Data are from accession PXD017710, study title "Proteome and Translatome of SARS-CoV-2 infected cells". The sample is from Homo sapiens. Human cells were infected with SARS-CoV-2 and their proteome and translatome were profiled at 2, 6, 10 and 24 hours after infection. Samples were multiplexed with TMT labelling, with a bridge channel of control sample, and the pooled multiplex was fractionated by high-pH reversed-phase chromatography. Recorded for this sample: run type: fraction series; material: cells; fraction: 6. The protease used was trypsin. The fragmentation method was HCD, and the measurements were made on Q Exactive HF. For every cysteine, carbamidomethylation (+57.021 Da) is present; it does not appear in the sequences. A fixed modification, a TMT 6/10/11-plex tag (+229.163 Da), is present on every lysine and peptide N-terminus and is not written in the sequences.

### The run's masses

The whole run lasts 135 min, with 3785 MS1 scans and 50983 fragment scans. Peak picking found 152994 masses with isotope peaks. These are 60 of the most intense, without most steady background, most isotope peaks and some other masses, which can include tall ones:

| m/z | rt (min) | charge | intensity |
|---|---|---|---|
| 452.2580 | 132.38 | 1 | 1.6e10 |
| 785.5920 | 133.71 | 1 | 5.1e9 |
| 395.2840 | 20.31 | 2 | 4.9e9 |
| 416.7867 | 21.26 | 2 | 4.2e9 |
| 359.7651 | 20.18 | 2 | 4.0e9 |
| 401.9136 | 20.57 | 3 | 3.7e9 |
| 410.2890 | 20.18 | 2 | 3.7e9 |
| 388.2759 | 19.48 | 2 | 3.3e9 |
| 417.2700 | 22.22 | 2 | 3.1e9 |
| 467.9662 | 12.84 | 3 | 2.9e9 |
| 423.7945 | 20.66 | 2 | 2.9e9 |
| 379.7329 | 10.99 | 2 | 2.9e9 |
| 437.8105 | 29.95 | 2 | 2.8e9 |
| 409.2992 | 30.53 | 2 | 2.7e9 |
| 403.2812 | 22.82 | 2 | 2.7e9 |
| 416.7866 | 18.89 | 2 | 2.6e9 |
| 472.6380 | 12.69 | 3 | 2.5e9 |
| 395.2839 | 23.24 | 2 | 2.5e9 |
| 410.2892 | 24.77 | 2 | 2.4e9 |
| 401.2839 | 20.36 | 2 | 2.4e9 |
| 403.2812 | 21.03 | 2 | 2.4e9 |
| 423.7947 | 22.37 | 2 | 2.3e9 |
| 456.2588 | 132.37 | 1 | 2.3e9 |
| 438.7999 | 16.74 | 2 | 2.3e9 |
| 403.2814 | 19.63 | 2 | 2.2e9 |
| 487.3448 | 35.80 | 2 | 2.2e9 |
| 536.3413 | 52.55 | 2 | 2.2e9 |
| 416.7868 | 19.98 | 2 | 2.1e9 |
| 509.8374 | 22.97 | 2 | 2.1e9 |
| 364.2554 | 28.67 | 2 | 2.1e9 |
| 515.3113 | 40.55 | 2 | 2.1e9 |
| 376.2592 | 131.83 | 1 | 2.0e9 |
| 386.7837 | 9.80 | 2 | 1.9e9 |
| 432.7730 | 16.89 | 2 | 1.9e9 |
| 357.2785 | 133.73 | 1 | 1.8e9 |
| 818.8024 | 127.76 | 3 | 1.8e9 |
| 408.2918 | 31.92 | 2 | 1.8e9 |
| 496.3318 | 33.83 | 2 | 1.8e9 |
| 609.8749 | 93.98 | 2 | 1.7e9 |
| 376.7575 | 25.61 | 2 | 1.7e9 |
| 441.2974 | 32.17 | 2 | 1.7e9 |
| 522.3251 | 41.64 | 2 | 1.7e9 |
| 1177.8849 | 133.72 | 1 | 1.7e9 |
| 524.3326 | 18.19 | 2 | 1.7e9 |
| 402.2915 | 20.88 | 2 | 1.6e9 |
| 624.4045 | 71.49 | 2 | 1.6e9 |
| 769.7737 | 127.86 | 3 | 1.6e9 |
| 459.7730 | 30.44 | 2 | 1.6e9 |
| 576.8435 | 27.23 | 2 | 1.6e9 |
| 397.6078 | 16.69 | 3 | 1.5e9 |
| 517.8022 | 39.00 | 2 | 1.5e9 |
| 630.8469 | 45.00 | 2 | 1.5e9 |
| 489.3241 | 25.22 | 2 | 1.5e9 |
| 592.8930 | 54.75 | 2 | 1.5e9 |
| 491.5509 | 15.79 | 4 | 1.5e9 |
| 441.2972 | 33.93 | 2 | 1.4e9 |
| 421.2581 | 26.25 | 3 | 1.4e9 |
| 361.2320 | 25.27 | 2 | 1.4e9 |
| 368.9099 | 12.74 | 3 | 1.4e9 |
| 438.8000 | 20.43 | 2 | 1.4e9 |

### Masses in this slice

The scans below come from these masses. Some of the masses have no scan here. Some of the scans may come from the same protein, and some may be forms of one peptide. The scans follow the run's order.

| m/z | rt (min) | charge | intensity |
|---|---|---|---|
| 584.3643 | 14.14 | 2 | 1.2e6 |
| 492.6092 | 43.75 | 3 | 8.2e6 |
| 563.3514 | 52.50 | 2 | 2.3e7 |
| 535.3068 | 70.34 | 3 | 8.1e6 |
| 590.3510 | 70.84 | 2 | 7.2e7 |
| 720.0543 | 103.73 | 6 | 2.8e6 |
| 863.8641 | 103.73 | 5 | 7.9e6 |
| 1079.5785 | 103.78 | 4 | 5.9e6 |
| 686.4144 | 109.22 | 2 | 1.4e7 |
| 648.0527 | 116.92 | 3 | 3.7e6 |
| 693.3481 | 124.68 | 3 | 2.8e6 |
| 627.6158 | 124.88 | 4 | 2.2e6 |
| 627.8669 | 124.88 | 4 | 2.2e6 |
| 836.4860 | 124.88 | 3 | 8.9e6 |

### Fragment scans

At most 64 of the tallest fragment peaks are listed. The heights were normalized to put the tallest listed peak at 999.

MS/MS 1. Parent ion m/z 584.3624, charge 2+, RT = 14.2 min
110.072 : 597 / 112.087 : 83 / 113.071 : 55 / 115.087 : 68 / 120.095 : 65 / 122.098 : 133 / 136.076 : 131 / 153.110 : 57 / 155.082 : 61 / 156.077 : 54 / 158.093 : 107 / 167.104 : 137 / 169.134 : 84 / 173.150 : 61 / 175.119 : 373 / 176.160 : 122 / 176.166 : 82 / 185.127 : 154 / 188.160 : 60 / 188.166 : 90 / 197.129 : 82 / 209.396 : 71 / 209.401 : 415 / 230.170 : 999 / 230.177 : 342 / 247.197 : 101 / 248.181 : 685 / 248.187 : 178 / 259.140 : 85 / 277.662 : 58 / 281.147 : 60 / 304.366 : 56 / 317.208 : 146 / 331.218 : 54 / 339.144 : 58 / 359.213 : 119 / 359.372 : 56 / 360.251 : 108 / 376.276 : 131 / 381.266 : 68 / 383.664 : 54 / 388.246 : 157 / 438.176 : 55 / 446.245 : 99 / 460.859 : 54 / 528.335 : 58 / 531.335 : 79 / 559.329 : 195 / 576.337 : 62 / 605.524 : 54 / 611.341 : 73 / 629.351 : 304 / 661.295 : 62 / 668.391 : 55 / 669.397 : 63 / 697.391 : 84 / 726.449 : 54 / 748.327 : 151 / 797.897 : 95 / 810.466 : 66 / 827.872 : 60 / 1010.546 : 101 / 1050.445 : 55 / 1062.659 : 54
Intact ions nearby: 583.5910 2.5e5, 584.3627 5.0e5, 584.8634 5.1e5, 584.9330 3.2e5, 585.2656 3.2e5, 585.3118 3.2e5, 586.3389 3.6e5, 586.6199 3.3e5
Fragment matches: nothing assigned
Top hit: unassigned

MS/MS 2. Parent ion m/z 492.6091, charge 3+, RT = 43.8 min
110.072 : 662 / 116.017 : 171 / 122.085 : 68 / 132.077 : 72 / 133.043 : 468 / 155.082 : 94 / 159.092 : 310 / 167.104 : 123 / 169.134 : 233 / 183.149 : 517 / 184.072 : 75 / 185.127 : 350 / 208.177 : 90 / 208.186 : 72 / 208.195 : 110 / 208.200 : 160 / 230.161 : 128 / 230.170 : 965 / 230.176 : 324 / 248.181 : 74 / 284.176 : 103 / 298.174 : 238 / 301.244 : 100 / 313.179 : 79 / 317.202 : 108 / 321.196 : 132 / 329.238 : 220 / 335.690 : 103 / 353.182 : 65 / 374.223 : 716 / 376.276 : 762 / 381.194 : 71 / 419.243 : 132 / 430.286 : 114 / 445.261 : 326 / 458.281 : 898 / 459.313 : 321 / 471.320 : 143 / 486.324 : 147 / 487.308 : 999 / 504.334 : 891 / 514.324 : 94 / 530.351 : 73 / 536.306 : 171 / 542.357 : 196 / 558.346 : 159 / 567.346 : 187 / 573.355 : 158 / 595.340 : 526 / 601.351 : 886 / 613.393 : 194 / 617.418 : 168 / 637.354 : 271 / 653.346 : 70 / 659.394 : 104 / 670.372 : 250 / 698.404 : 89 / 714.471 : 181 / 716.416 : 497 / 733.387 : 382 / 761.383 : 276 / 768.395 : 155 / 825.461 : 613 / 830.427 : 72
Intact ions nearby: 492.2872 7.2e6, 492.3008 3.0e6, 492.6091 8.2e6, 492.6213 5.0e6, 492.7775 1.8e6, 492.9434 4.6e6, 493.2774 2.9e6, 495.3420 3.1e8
Fragment matches:
* 376.28 = y1 +K
* 536.31 = y2 +C
* 637.35 = y3 +T
* 768.40 = y4 +M
* 329.24 = b1 +V
* 458.28 = b2 +E
* 595.34 = b3 +H
* 298.17 = b3^2+
* 301.24 = a1
* 430.29 = a2
* 567.35 = a3
* 110.07 = H immonium
* 133.04 = C(cam) immonium
* 230.17 = cleaved tag
Top hit: VEHLMTCK
Confidence in the match: 0.99
Protein: Epidermal growth factor receptor kinase substrate 8-like protein 3 (EPS8L3, Q8TE67)
Probable second peptide in the scan: SGINCPIQK (3+, m/z 492.29): b2 374.22, b3 487.31, y2 504.33, b4 601.35, y3 617.42, y4 714.47, b5 761.38

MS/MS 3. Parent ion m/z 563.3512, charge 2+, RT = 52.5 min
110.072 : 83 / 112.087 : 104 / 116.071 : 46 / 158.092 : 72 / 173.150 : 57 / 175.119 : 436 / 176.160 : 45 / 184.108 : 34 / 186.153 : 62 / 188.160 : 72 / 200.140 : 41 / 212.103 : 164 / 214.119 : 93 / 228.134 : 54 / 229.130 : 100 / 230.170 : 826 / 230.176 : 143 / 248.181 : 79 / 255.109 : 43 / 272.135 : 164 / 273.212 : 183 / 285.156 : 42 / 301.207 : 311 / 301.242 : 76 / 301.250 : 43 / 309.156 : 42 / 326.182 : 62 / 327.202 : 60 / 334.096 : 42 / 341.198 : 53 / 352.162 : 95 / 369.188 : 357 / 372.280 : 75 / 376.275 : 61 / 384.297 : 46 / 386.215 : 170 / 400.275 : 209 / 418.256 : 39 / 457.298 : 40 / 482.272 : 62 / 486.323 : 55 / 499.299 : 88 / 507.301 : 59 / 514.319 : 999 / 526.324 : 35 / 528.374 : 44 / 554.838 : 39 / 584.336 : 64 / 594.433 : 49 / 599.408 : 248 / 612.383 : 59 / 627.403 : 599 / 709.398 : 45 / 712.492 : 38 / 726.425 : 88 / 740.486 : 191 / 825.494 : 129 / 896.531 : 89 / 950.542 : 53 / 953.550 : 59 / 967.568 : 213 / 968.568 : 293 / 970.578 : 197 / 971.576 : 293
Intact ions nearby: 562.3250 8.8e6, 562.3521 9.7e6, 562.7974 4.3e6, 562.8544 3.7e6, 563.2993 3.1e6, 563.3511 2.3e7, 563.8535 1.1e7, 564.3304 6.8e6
Fragment matches:
* 175.12 = y1 +R
* 386.22 = y3 +PN
* 499.30 = y4 +L
* 612.38 = y5 +I
* 726.43 = y6 +N
* 825.49 = y7 +V
* 301.21 = b1 +A
* 400.28 = b2 +V
* 514.32 = b3 +N
* 627.40 = b4 +I
* 740.49 = b5 +L
* 158.09 = y1-17
* 272.14 = y2-17
* 369.19 = y3-17
* 482.27 = y4-17
* 709.40 = y6-17
* 273.21 = a1
* 372.28 = a2
* 486.32 = a3
* 599.41 = a4
* 712.49 = a5
* 554.84 = prec-17^2+
* 184.11 = internal PN-28
* 200.14 = internal NI-28
* 212.10 = internal PN
* 214.12 = internal VN
* 228.13 = internal NI
* 327.20 = internal VNI
* 112.09 = R-17 immonium
* 230.17 = cleaved tag
Top hit: AVNILPNR
Confidence in the match: 0.99
Protein: WD repeat-containing protein 55 (WDR55, Q9H6Y2)

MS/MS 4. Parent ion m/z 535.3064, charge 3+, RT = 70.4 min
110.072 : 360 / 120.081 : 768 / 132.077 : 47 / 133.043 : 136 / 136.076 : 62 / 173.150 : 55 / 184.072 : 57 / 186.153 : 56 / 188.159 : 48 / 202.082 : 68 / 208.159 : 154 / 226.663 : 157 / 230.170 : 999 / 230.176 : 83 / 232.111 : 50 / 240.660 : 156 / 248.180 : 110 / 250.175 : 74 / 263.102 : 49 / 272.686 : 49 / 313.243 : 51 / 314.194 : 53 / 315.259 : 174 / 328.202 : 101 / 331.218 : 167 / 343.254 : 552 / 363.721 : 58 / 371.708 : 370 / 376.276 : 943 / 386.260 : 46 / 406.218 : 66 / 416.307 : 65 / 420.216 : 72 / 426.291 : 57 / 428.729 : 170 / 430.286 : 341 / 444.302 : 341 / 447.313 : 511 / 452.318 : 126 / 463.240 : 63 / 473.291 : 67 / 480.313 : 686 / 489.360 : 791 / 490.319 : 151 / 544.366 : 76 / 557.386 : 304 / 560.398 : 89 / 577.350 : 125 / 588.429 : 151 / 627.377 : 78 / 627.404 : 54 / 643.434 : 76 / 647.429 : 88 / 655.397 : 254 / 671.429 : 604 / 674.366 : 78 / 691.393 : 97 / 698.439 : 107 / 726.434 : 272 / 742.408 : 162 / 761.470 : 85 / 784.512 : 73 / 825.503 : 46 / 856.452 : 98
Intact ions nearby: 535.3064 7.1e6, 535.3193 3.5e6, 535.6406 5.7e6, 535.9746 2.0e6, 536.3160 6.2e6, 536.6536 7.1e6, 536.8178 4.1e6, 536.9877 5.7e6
Fragment matches:
* 376.28 = y1 +K
* 489.36 = y2 +L
* 588.43 = y3 +V
* 343.25 = b1 +L
* 480.31 = b2 +H
* 240.66 = b2^2+
* 627.38 = b3 +F
* 314.19 = b3^2+
* 742.41 = b4 +D
* 371.71 = b4^2+
* 856.45 = b5 +N
* 428.73 = b5^2+
* 420.22 = b5-17^2+
* 315.26 = a1
* 452.32 = a2
* 263.10 = internal FD
* 110.07 = H immonium
* 120.08 = F immonium
* 133.04 = C(cam) immonium
* 230.17 = cleaved tag
Top hit: LHFDNCVLK
Confidence in the match: 0.99
Protein: ATPase family AAA domain-containing protein 3B (ATAD3B, Q5T9A4)

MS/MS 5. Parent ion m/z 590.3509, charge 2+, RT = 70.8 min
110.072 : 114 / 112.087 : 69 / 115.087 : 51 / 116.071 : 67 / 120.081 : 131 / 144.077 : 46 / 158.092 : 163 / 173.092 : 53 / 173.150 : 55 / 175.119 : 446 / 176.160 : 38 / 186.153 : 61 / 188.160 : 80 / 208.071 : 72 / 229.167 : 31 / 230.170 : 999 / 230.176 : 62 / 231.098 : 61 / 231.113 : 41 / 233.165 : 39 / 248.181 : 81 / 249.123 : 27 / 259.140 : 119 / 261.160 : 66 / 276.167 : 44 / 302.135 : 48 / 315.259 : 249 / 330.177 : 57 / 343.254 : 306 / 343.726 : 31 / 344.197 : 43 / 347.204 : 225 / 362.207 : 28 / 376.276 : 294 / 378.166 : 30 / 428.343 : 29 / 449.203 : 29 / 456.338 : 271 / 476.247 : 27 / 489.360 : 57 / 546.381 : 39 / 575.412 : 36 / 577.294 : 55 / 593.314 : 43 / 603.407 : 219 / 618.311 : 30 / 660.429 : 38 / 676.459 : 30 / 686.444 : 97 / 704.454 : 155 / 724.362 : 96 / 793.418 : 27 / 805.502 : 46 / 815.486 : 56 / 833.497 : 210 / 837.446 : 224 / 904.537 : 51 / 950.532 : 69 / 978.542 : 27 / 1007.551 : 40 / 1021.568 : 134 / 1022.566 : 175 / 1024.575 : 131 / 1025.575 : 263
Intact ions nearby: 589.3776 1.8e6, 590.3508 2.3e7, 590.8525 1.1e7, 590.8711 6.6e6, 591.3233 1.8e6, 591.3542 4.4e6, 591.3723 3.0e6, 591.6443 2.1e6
Fragment matches:
* 175.12 = y1 +R
* 276.17 = y2 +T
* 347.20 = y3 +A
* 476.25 = y4 +E
* 577.29 = y5 +T
* 724.36 = y6 +F
* 837.45 = y7 +L
* 343.25 = b1 +I
* 456.34 = b2 +L
* 603.41 = b3 +F
* 704.45 = b4 +T
* 833.50 = b5 +E
* 904.54 = b6 +A
* 158.09 = y1-17
* 259.14 = y2-17
* 330.18 = y3-17
* 686.44 = b4-18
* 815.49 = b5-18
* 315.26 = a1
* 428.34 = a2
* 575.41 = a3
* 676.46 = a4
* 805.50 = a5
* 173.09 = internal AT
* 231.10 = internal TE
* 231.11 = internal FT-18
* 233.17 = internal LF-28
* 249.12 = internal FT
* 261.16 = internal LF
* 302.14 = internal TEA
* 344.20 = internal LFT-18
* 362.21 = internal LFT
* 378.17 = internal FTE
* 449.20 = internal FTEA
* 112.09 = R-17 immonium
* 120.08 = F immonium
* 230.17 = cleaved tag
Top hit: ILFTEATR
Confidence in the match: 0.99
Protein: 26S proteasome non-ATPase regulatory subunit 8 (PSMD8, P48556)

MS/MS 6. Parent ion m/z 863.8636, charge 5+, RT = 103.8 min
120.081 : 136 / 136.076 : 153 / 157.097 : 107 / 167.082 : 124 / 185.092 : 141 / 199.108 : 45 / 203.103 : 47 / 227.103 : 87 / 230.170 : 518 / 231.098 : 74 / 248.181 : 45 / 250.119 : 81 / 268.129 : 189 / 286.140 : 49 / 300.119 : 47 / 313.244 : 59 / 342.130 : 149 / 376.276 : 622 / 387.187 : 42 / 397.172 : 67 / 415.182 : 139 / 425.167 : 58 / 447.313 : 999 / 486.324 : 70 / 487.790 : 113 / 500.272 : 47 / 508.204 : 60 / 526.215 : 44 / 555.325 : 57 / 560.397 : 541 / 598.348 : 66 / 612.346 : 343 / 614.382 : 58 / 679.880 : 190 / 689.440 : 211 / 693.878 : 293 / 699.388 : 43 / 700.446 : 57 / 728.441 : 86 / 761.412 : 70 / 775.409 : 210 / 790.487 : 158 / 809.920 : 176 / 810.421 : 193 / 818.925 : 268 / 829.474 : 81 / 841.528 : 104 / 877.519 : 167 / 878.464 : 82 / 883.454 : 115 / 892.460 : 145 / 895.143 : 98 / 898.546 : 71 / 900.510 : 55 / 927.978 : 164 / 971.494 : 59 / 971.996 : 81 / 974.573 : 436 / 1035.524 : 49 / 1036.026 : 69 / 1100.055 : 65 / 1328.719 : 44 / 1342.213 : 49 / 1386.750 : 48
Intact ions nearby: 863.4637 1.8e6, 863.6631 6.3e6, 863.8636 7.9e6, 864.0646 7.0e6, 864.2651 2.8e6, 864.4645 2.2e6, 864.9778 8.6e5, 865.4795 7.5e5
Fragment matches:
* 376.28 = y1 +K
* 447.31 = y2 +A
* 560.40 = y3 +L
* 689.44 = y4 +E
* 790.49 = y5 +T
* 877.52 = y6 +S
* 974.57 = y7 +P
* 487.79 = y7^2+
* 728.44 = b4
* 841.53 = b5 +L
* 898.55 = b6 +G
* 555.33 = b8^2+ +PN
* 612.35 = b9^2+ +N
* 1386.75 = b10 +Y
* 693.88 = b10^2+
* 775.41 = b11^2+ +Y
* 818.93 = b12^2+ +S
* 892.46 = b13^2+ +F
* 927.98 = b14^2+ +A
* 971.49 = b15^2+ +S
* 1035.52 = b16^2+ +Q
* 1342.21 = b19^2+ +QQK
* 895.14 = b19^3+
* 809.92 = b12-18^2+
* 883.45 = b13-18^2+
* 700.45 = a4
* 157.10 = internal PS-28
* 167.08 = internal PS-18
* 185.09 = internal PS
* 199.11 = internal PE-28
* 203.10 = internal TT
* 227.10 = internal PE
* 231.10 = internal TE
* 268.13 = internal PST-18
* 286.14 = internal PST
* 342.13 = internal PED
* 415.18 = internal PSTE
* 486.32 = internal QK
* 614.38 = internal QQK
* 699.39 = internal KPED
* 120.08 = F immonium
* 136.08 = Y immonium
* 230.17 = cleaved tag
* 810.42 = b12-18^2+ isotope
* 972.00 = b15^2+ isotope
* 1036.03 = b16^2+ isotope
Top hit: RGWVLGPNNYYSFASQQQKPEDTTIPSTELAK via the M+2 peak
Confidence in the match: 0.98
Protein: 26S proteasome non-ATPase regulatory subunit 8 (PSMD8, P48556)

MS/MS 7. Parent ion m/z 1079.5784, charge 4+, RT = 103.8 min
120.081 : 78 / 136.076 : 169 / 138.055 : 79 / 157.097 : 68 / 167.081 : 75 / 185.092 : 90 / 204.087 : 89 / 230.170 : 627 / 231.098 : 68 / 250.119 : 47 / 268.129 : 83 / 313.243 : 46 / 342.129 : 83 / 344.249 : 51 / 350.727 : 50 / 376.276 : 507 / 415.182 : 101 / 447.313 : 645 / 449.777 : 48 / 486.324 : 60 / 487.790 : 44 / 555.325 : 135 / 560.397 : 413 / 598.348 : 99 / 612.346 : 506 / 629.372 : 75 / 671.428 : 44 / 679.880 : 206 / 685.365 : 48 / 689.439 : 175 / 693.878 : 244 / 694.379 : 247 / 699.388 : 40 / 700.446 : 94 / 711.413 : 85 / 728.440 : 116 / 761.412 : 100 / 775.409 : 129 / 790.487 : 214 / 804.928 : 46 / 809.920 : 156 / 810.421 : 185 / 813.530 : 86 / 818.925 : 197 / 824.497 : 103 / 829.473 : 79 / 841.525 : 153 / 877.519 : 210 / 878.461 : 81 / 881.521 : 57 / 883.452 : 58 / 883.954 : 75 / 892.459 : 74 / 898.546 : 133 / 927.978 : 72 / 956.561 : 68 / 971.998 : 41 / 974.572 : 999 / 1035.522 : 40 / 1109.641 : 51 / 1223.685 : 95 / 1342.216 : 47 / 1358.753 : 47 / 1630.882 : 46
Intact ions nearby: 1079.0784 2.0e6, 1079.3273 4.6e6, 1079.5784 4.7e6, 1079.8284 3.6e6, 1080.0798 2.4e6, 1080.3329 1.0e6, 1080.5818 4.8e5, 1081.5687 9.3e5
Fragment matches:
* 376.28 = y1 +K
* 447.31 = y2 +A
* 560.40 = y3 +L
* 689.44 = y4 +E
* 790.49 = y5 +T
* 877.52 = y6 +S
* 974.57 = y7 +P
* 487.79 = y7^2+
* 1630.88 = y13
* 629.37 = b3 +RGW
* 728.44 = b4 +V
* 841.53 = b5 +L
* 898.55 = b6 +G
* 449.78 = b6^2+
* 1109.64 = b8 +PN
* 555.33 = b8^2+
* 1223.69 = b9 +N
* 612.35 = b9^2+
* 693.88 = b10^2+ +Y
* 775.41 = b11^2+ +Y
* 818.93 = b12^2+ +S
* 892.46 = b13^2+ +F
* 927.98 = b14^2+ +A
* 1035.52 = b16^2+ +SQ
* 1342.22 = b19^2+ +QQK
* 671.43 = y4-18
* 956.56 = y7-18
* 694.38 = y11-17^2+
* 711.41 = b4-17
* 824.50 = b5-17
* 881.52 = b6-17
* 685.37 = b10-17^2+
* 809.92 = b12-18^2+
* 883.45 = b13-18^2+
* 883.95 = b13-17^2+
* 700.45 = a4
* 813.53 = a5
* 157.10 = internal PS-28
* 167.08 = internal PS-18
* 185.09 = internal PS
* 231.10 = internal TE
* 342.13 = internal PED
* 415.18 = internal PSTE
* 486.32 = internal QK
* 699.39 = internal KPED
* 120.08 = F immonium
* 136.08 = Y immonium
* 230.17 = cleaved tag
* 810.42 = b12-18^2+ isotope
Top hit: RGWVLGPNNYYSFASQQQKPEDTTIPSTELAK via the M+2 peak
Confidence in the match: 0.99
Protein: 26S proteasome non-ATPase regulatory subunit 8 (PSMD8, P48556)

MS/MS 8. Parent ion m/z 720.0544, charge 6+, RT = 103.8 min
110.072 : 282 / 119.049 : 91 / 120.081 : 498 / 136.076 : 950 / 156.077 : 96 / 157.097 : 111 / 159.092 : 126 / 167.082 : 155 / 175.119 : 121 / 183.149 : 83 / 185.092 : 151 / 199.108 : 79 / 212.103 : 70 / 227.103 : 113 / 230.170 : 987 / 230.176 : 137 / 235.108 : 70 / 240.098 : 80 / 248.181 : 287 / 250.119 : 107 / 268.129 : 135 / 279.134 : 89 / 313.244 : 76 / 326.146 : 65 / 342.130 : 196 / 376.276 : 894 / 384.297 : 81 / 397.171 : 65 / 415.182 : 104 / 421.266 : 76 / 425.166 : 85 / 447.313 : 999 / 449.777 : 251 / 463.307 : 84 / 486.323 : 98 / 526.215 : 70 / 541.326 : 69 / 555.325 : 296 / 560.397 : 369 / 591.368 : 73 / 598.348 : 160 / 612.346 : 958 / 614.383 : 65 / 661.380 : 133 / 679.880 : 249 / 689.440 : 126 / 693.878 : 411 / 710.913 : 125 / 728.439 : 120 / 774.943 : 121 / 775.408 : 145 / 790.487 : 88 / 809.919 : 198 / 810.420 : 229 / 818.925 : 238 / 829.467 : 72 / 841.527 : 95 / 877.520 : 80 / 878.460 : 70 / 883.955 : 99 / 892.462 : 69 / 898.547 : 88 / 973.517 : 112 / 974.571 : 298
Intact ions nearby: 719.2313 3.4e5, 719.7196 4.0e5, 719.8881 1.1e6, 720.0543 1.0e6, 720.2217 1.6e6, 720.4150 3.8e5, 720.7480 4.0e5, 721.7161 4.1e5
Fragment matches:
* 376.28 = y1 +K
* 447.31 = y2 +A
* 560.40 = y3 +L
* 689.44 = y4 +E
* 790.49 = y5 +T
* 877.52 = y6 +S
* 974.57 = y7 +P
* 728.44 = b4
* 841.53 = b5 +L
* 421.27 = b5^2+
* 898.55 = b6 +G
* 449.78 = b6^2+
* 555.33 = b8^2+ +PN
* 612.35 = b9^2+ +N
* 693.88 = b10^2+ +Y
* 775.41 = b11^2+ +Y
* 818.93 = b12^2+ +S
* 892.46 = b13^2+ +F
* 809.92 = b12-18^2+
* 810.42 = b12-17^2+
* 157.10 = internal PS-28
* 167.08 = internal PS-18
* 185.09 = internal PS
* 199.11 = internal PE-28
* 212.10 = internal PN
* 227.10 = internal PE
* 235.11 = internal SF
* 326.15 = internal PNN
* 342.13 = internal PED
* 415.18 = internal PSTE
* 486.32 = internal QK
* 614.38 = internal QQK
* 120.08 = F immonium
* 136.08 = Y immonium
* 159.09 = W immonium
* 230.17 = cleaved tag
Top hit: RGWVLGPNNYYSFASQQQKPEDTTIPSTELAK via the M+2 peak
Confidence in the match: 0.95
Protein: 26S proteasome non-ATPase regulatory subunit 8 (PSMD8, P48556)

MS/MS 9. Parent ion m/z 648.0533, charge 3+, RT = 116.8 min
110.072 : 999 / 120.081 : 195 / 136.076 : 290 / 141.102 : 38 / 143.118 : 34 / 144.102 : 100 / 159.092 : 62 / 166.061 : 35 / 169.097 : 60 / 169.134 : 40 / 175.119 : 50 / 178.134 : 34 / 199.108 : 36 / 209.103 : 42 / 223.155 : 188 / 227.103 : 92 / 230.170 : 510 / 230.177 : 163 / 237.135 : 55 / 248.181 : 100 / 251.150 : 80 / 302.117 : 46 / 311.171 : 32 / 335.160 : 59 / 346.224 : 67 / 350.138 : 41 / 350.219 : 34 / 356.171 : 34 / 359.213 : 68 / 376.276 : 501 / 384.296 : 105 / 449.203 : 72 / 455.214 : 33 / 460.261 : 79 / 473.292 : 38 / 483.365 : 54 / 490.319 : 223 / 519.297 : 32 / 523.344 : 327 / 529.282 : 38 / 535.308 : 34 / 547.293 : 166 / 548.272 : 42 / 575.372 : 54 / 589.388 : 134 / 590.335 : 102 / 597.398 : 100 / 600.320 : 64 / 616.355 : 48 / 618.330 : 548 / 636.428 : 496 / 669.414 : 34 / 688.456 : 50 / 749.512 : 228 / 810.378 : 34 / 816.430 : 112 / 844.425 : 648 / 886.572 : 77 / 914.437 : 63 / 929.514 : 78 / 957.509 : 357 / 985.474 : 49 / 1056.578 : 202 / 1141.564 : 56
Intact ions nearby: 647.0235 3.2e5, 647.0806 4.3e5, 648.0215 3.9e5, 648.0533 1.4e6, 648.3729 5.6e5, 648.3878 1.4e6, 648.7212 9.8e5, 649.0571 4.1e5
Fragment matches:
* 376.28 = y1 +K
* 523.34 = y2 +F
* 636.43 = y3 +L
* 749.51 = y4 +I
* 886.57 = y5 +H
* 359.21 = b1 +E
* 460.26 = b2 +T
* 547.29 = b3 +S
* 618.33 = b4 +A
* 844.43 = b6 +PE
* 957.51 = b7 +L
* 1056.58 = b8 +V
* 529.28 = b3-18
* 600.32 = b4-18
* 519.30 = a3
* 590.34 = a4
* 816.43 = a6
* 929.51 = a7
* 141.10 = internal AP-28
* 169.10 = internal AP
* 199.11 = internal PE-28
* 223.16 = internal HI-28
* 227.10 = internal PE
* 237.14 = internal VH
* 251.15 = internal HI
* 350.22 = internal LVH
* 110.07 = H immonium
* 120.08 = F immonium
* 230.17 = cleaved tag
Top hit: ETSAPELVHILFK
Confidence in the match: 0.99
Protein: Epidermal growth factor receptor kinase substrate 8-like protein 3 (EPS8L3, Q8TE67)

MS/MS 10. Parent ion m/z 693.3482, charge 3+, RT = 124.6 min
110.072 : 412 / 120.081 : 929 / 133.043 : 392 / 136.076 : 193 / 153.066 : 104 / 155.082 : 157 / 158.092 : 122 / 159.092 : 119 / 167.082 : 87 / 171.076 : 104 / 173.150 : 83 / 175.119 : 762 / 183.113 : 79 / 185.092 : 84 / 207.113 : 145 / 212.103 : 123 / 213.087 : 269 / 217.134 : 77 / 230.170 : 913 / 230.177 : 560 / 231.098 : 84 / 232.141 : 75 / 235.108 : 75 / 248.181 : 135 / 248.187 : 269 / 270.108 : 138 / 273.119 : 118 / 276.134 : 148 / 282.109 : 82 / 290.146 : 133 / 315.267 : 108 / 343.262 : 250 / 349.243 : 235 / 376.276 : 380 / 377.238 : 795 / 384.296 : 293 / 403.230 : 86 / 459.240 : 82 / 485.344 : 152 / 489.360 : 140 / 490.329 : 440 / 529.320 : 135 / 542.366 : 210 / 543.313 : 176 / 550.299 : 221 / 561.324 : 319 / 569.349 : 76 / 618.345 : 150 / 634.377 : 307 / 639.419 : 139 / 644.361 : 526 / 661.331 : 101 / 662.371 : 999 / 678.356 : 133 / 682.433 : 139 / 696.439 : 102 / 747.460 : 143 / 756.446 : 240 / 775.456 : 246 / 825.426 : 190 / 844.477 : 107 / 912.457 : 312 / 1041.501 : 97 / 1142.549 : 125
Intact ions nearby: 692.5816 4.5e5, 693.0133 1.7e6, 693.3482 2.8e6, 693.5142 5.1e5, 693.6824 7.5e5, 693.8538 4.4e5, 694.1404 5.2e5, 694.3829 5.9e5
Fragment matches:
* 175.12 = y1 +R
* 290.15 = y2 +D
* 403.23 = y3 +L
* 550.30 = y4 +F
* 678.36 = y5 +Q
* 825.43 = y6 +F
* 912.46 = y7 +S
* 1041.50 = y8 +E
* 1142.55 = y9 +T
* 377.24 = b1 +F
* 561.32 = b3 +PS
* 662.37 = b4 +T
* 775.46 = b5 +I
* 158.09 = y1-17
* 273.12 = y2-17
* 661.33 = y5-17
* 543.31 = b3-18
* 644.36 = b4-18
* 349.24 = a1
* 634.38 = a4
* 747.46 = a5
* 167.08 = internal PS-18
* 185.09 = internal PS
* 207.11 = internal SF-28
* 213.09 = internal TE-18
* 231.10 = internal TE
* 235.11 = internal SF
* 276.13 = internal FQ
* 120.08 = F immonium
* 133.04 = C(cam) immonium
* 230.17 = cleaved tag
Top hit: FPSTICTESFQFLDR via the M+1 peak
Confidence in the match: 0.99
Protein: General transcription factor 3C polypeptide 1 (GTF3C1, Q12789)

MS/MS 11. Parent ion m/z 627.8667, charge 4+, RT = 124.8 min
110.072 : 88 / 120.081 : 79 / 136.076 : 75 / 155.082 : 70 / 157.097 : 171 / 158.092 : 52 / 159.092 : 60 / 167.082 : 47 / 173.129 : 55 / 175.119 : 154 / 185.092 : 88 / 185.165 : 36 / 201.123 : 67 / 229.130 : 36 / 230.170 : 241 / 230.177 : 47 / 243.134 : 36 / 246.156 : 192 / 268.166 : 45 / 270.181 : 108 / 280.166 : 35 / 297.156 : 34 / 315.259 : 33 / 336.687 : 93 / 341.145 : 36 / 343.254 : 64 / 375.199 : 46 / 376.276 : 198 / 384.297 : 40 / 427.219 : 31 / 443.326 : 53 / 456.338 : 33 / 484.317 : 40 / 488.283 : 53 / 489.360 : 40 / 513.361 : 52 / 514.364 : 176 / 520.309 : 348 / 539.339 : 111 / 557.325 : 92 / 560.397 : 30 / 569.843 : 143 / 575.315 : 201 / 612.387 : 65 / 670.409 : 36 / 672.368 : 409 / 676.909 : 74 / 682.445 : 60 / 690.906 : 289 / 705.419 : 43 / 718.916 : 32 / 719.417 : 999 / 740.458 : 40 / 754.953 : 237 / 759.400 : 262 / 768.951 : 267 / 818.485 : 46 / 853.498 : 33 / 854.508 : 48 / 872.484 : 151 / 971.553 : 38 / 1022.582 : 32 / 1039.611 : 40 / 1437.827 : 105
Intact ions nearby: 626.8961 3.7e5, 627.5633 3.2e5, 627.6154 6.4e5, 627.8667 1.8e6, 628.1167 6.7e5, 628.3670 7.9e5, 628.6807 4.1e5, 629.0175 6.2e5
Fragment matches:
* 175.12 = y1 +R
* 246.16 = y2 +A
* 375.20 = y3 +E
* 488.28 = y4 +L
* 575.32 = y5 +S
* 672.37 = y6 +P
* 336.69 = y6^2+
* 759.40 = y7 +S
* 872.48 = y8 +L
* 971.55 = y9 +V
* 343.25 = b1 +L
* 456.34 = b2 +L
* 1039.61 = b7
* 520.31 = b7^2+
* 569.84 = b8^2+ +V
* 690.91 = b10^2+ +LE
* 1437.83 = b11 +G
* 719.42 = b11^2+
* 768.95 = b12^2+ +V
* 818.49 = b13^2+ +V
* 158.09 = y1-17
* 229.13 = y2-17
* 682.45 = b4-17
* 1022.58 = b7-17
* 315.26 = a1
* 157.10 = internal GV
* 167.08 = internal SP-18
* 173.13 = internal LS-28
* 185.09 = internal SP
* 201.12 = internal LS
* 243.13 = internal LE
* 341.15 = internal PQD
* 427.22 = internal PSLE
* 230.17 = cleaved tag
Top hit: LLSRPQDVLEGVVLSPSLEAR via the M+1 peak
Confidence in the match: 0.99
Protein: ATPase family AAA domain-containing protein 3B (ATAD3B, Q5T9A4) (or a close relative)

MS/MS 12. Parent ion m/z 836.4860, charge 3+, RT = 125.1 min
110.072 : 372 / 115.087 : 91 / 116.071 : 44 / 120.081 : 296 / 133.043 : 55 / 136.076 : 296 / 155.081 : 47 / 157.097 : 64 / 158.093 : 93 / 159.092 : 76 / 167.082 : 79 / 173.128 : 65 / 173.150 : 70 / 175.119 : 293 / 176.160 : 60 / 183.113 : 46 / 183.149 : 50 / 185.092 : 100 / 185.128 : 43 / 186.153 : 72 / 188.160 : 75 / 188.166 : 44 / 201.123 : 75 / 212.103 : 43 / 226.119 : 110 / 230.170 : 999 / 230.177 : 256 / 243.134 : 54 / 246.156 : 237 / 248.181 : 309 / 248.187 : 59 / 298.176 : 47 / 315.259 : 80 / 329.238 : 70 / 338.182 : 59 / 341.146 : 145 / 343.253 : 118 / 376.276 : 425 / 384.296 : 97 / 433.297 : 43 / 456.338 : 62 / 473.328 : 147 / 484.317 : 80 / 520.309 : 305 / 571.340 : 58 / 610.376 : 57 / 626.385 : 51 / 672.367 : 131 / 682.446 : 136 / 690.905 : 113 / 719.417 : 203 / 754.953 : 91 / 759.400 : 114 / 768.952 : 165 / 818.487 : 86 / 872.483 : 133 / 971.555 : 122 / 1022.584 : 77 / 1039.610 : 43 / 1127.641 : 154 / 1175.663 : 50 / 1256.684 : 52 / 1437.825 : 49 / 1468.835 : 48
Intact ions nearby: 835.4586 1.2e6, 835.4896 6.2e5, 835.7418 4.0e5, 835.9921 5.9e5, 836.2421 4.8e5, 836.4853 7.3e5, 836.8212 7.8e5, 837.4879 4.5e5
Fragment matches:
* 175.12 = y1 +R
* 246.16 = y2 +A
* 672.37 = y6
* 759.40 = y7 +S
* 872.48 = y8 +L
* 971.56 = y9 +V
* 1127.64 = y11 +GV
* 1256.68 = y12 +E
* 1468.84 = y14 +VL
* 343.25 = b1 +L
* 456.34 = b2 +L
* 1039.61 = b7
* 520.31 = b7^2+
* 626.39 = b9^2+ +VL
* 690.91 = b10^2+ +E
* 1437.83 = b11 +G
* 719.42 = b11^2+
* 768.95 = b12^2+ +V
* 818.49 = b13^2+ +V
* 158.09 = y1-17
* 682.45 = b4-17
* 1022.58 = b7-17
* 315.26 = a1
* 298.18 = internal LSP
* 341.15 = internal PQD
* 230.17 = cleaved tag
Top hit: LLSRPQDVLEGVVLSPSLEAR
Confidence in the match: 0.99
Protein: ATPase family AAA domain-containing protein 3B (ATAD3B, Q5T9A4) (or a close relative)

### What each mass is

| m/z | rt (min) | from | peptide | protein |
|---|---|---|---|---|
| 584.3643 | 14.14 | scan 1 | unassigned | - |
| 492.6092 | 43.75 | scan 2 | VEHLMTCK | EPS8L3 |
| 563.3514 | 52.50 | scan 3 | AVNILPNR | WDR55 |
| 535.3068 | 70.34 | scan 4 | LHFDNCVLK | ATAD3B |
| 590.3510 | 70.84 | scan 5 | ILFTEATR | PSMD8 |
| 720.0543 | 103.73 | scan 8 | RGWVLGPNNYYSFASQQQKPEDTTIPSTELAK via the M+2 peak | PSMD8 |
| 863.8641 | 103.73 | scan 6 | RGWVLGPNNYYSFASQQQKPEDTTIPSTELAK via the M+2 peak | PSMD8 |
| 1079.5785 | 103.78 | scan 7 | RGWVLGPNNYYSFASQQQKPEDTTIPSTELAK via the M+2 peak | PSMD8 |
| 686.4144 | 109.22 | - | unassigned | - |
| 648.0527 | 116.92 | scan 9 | ETSAPELVHILFK | EPS8L3 |
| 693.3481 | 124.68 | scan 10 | FPSTICTESFQFLDR via the M+1 peak | GTF3C1 |
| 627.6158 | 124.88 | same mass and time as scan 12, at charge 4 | LLSRPQDVLEGVVLSPSLEAR | ATAD3B (or a close relative) |
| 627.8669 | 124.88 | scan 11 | LLSRPQDVLEGVVLSPSLEAR via the M+1 peak | ATAD3B (or a close relative) |
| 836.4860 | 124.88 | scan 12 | LLSRPQDVLEGVVLSPSLEAR | ATAD3B (or a close relative) |

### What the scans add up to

- Scans 2 and 9: 2 peptides of Epidermal growth factor receptor kinase substrate 8-like protein 3 (EPS8L3, Q8TE67). These scans cover residues 31-38 and 307-319 of its 593 residues.
- Scans 4, 11 and 12: 2 peptides of ATPase family AAA domain-containing protein 3B (ATAD3B, Q5T9A4). These scans cover residues 307-327 and 487-495 of its 648 residues. 1 of the peptides could also come from a close relative.
- Scans 5, 6, 7 and 8: 2 peptides of 26S proteasome non-ATPase regulatory subunit 8 (PSMD8, P48556). These scans cover residues 282-289 and 306-337 of its 350 residues.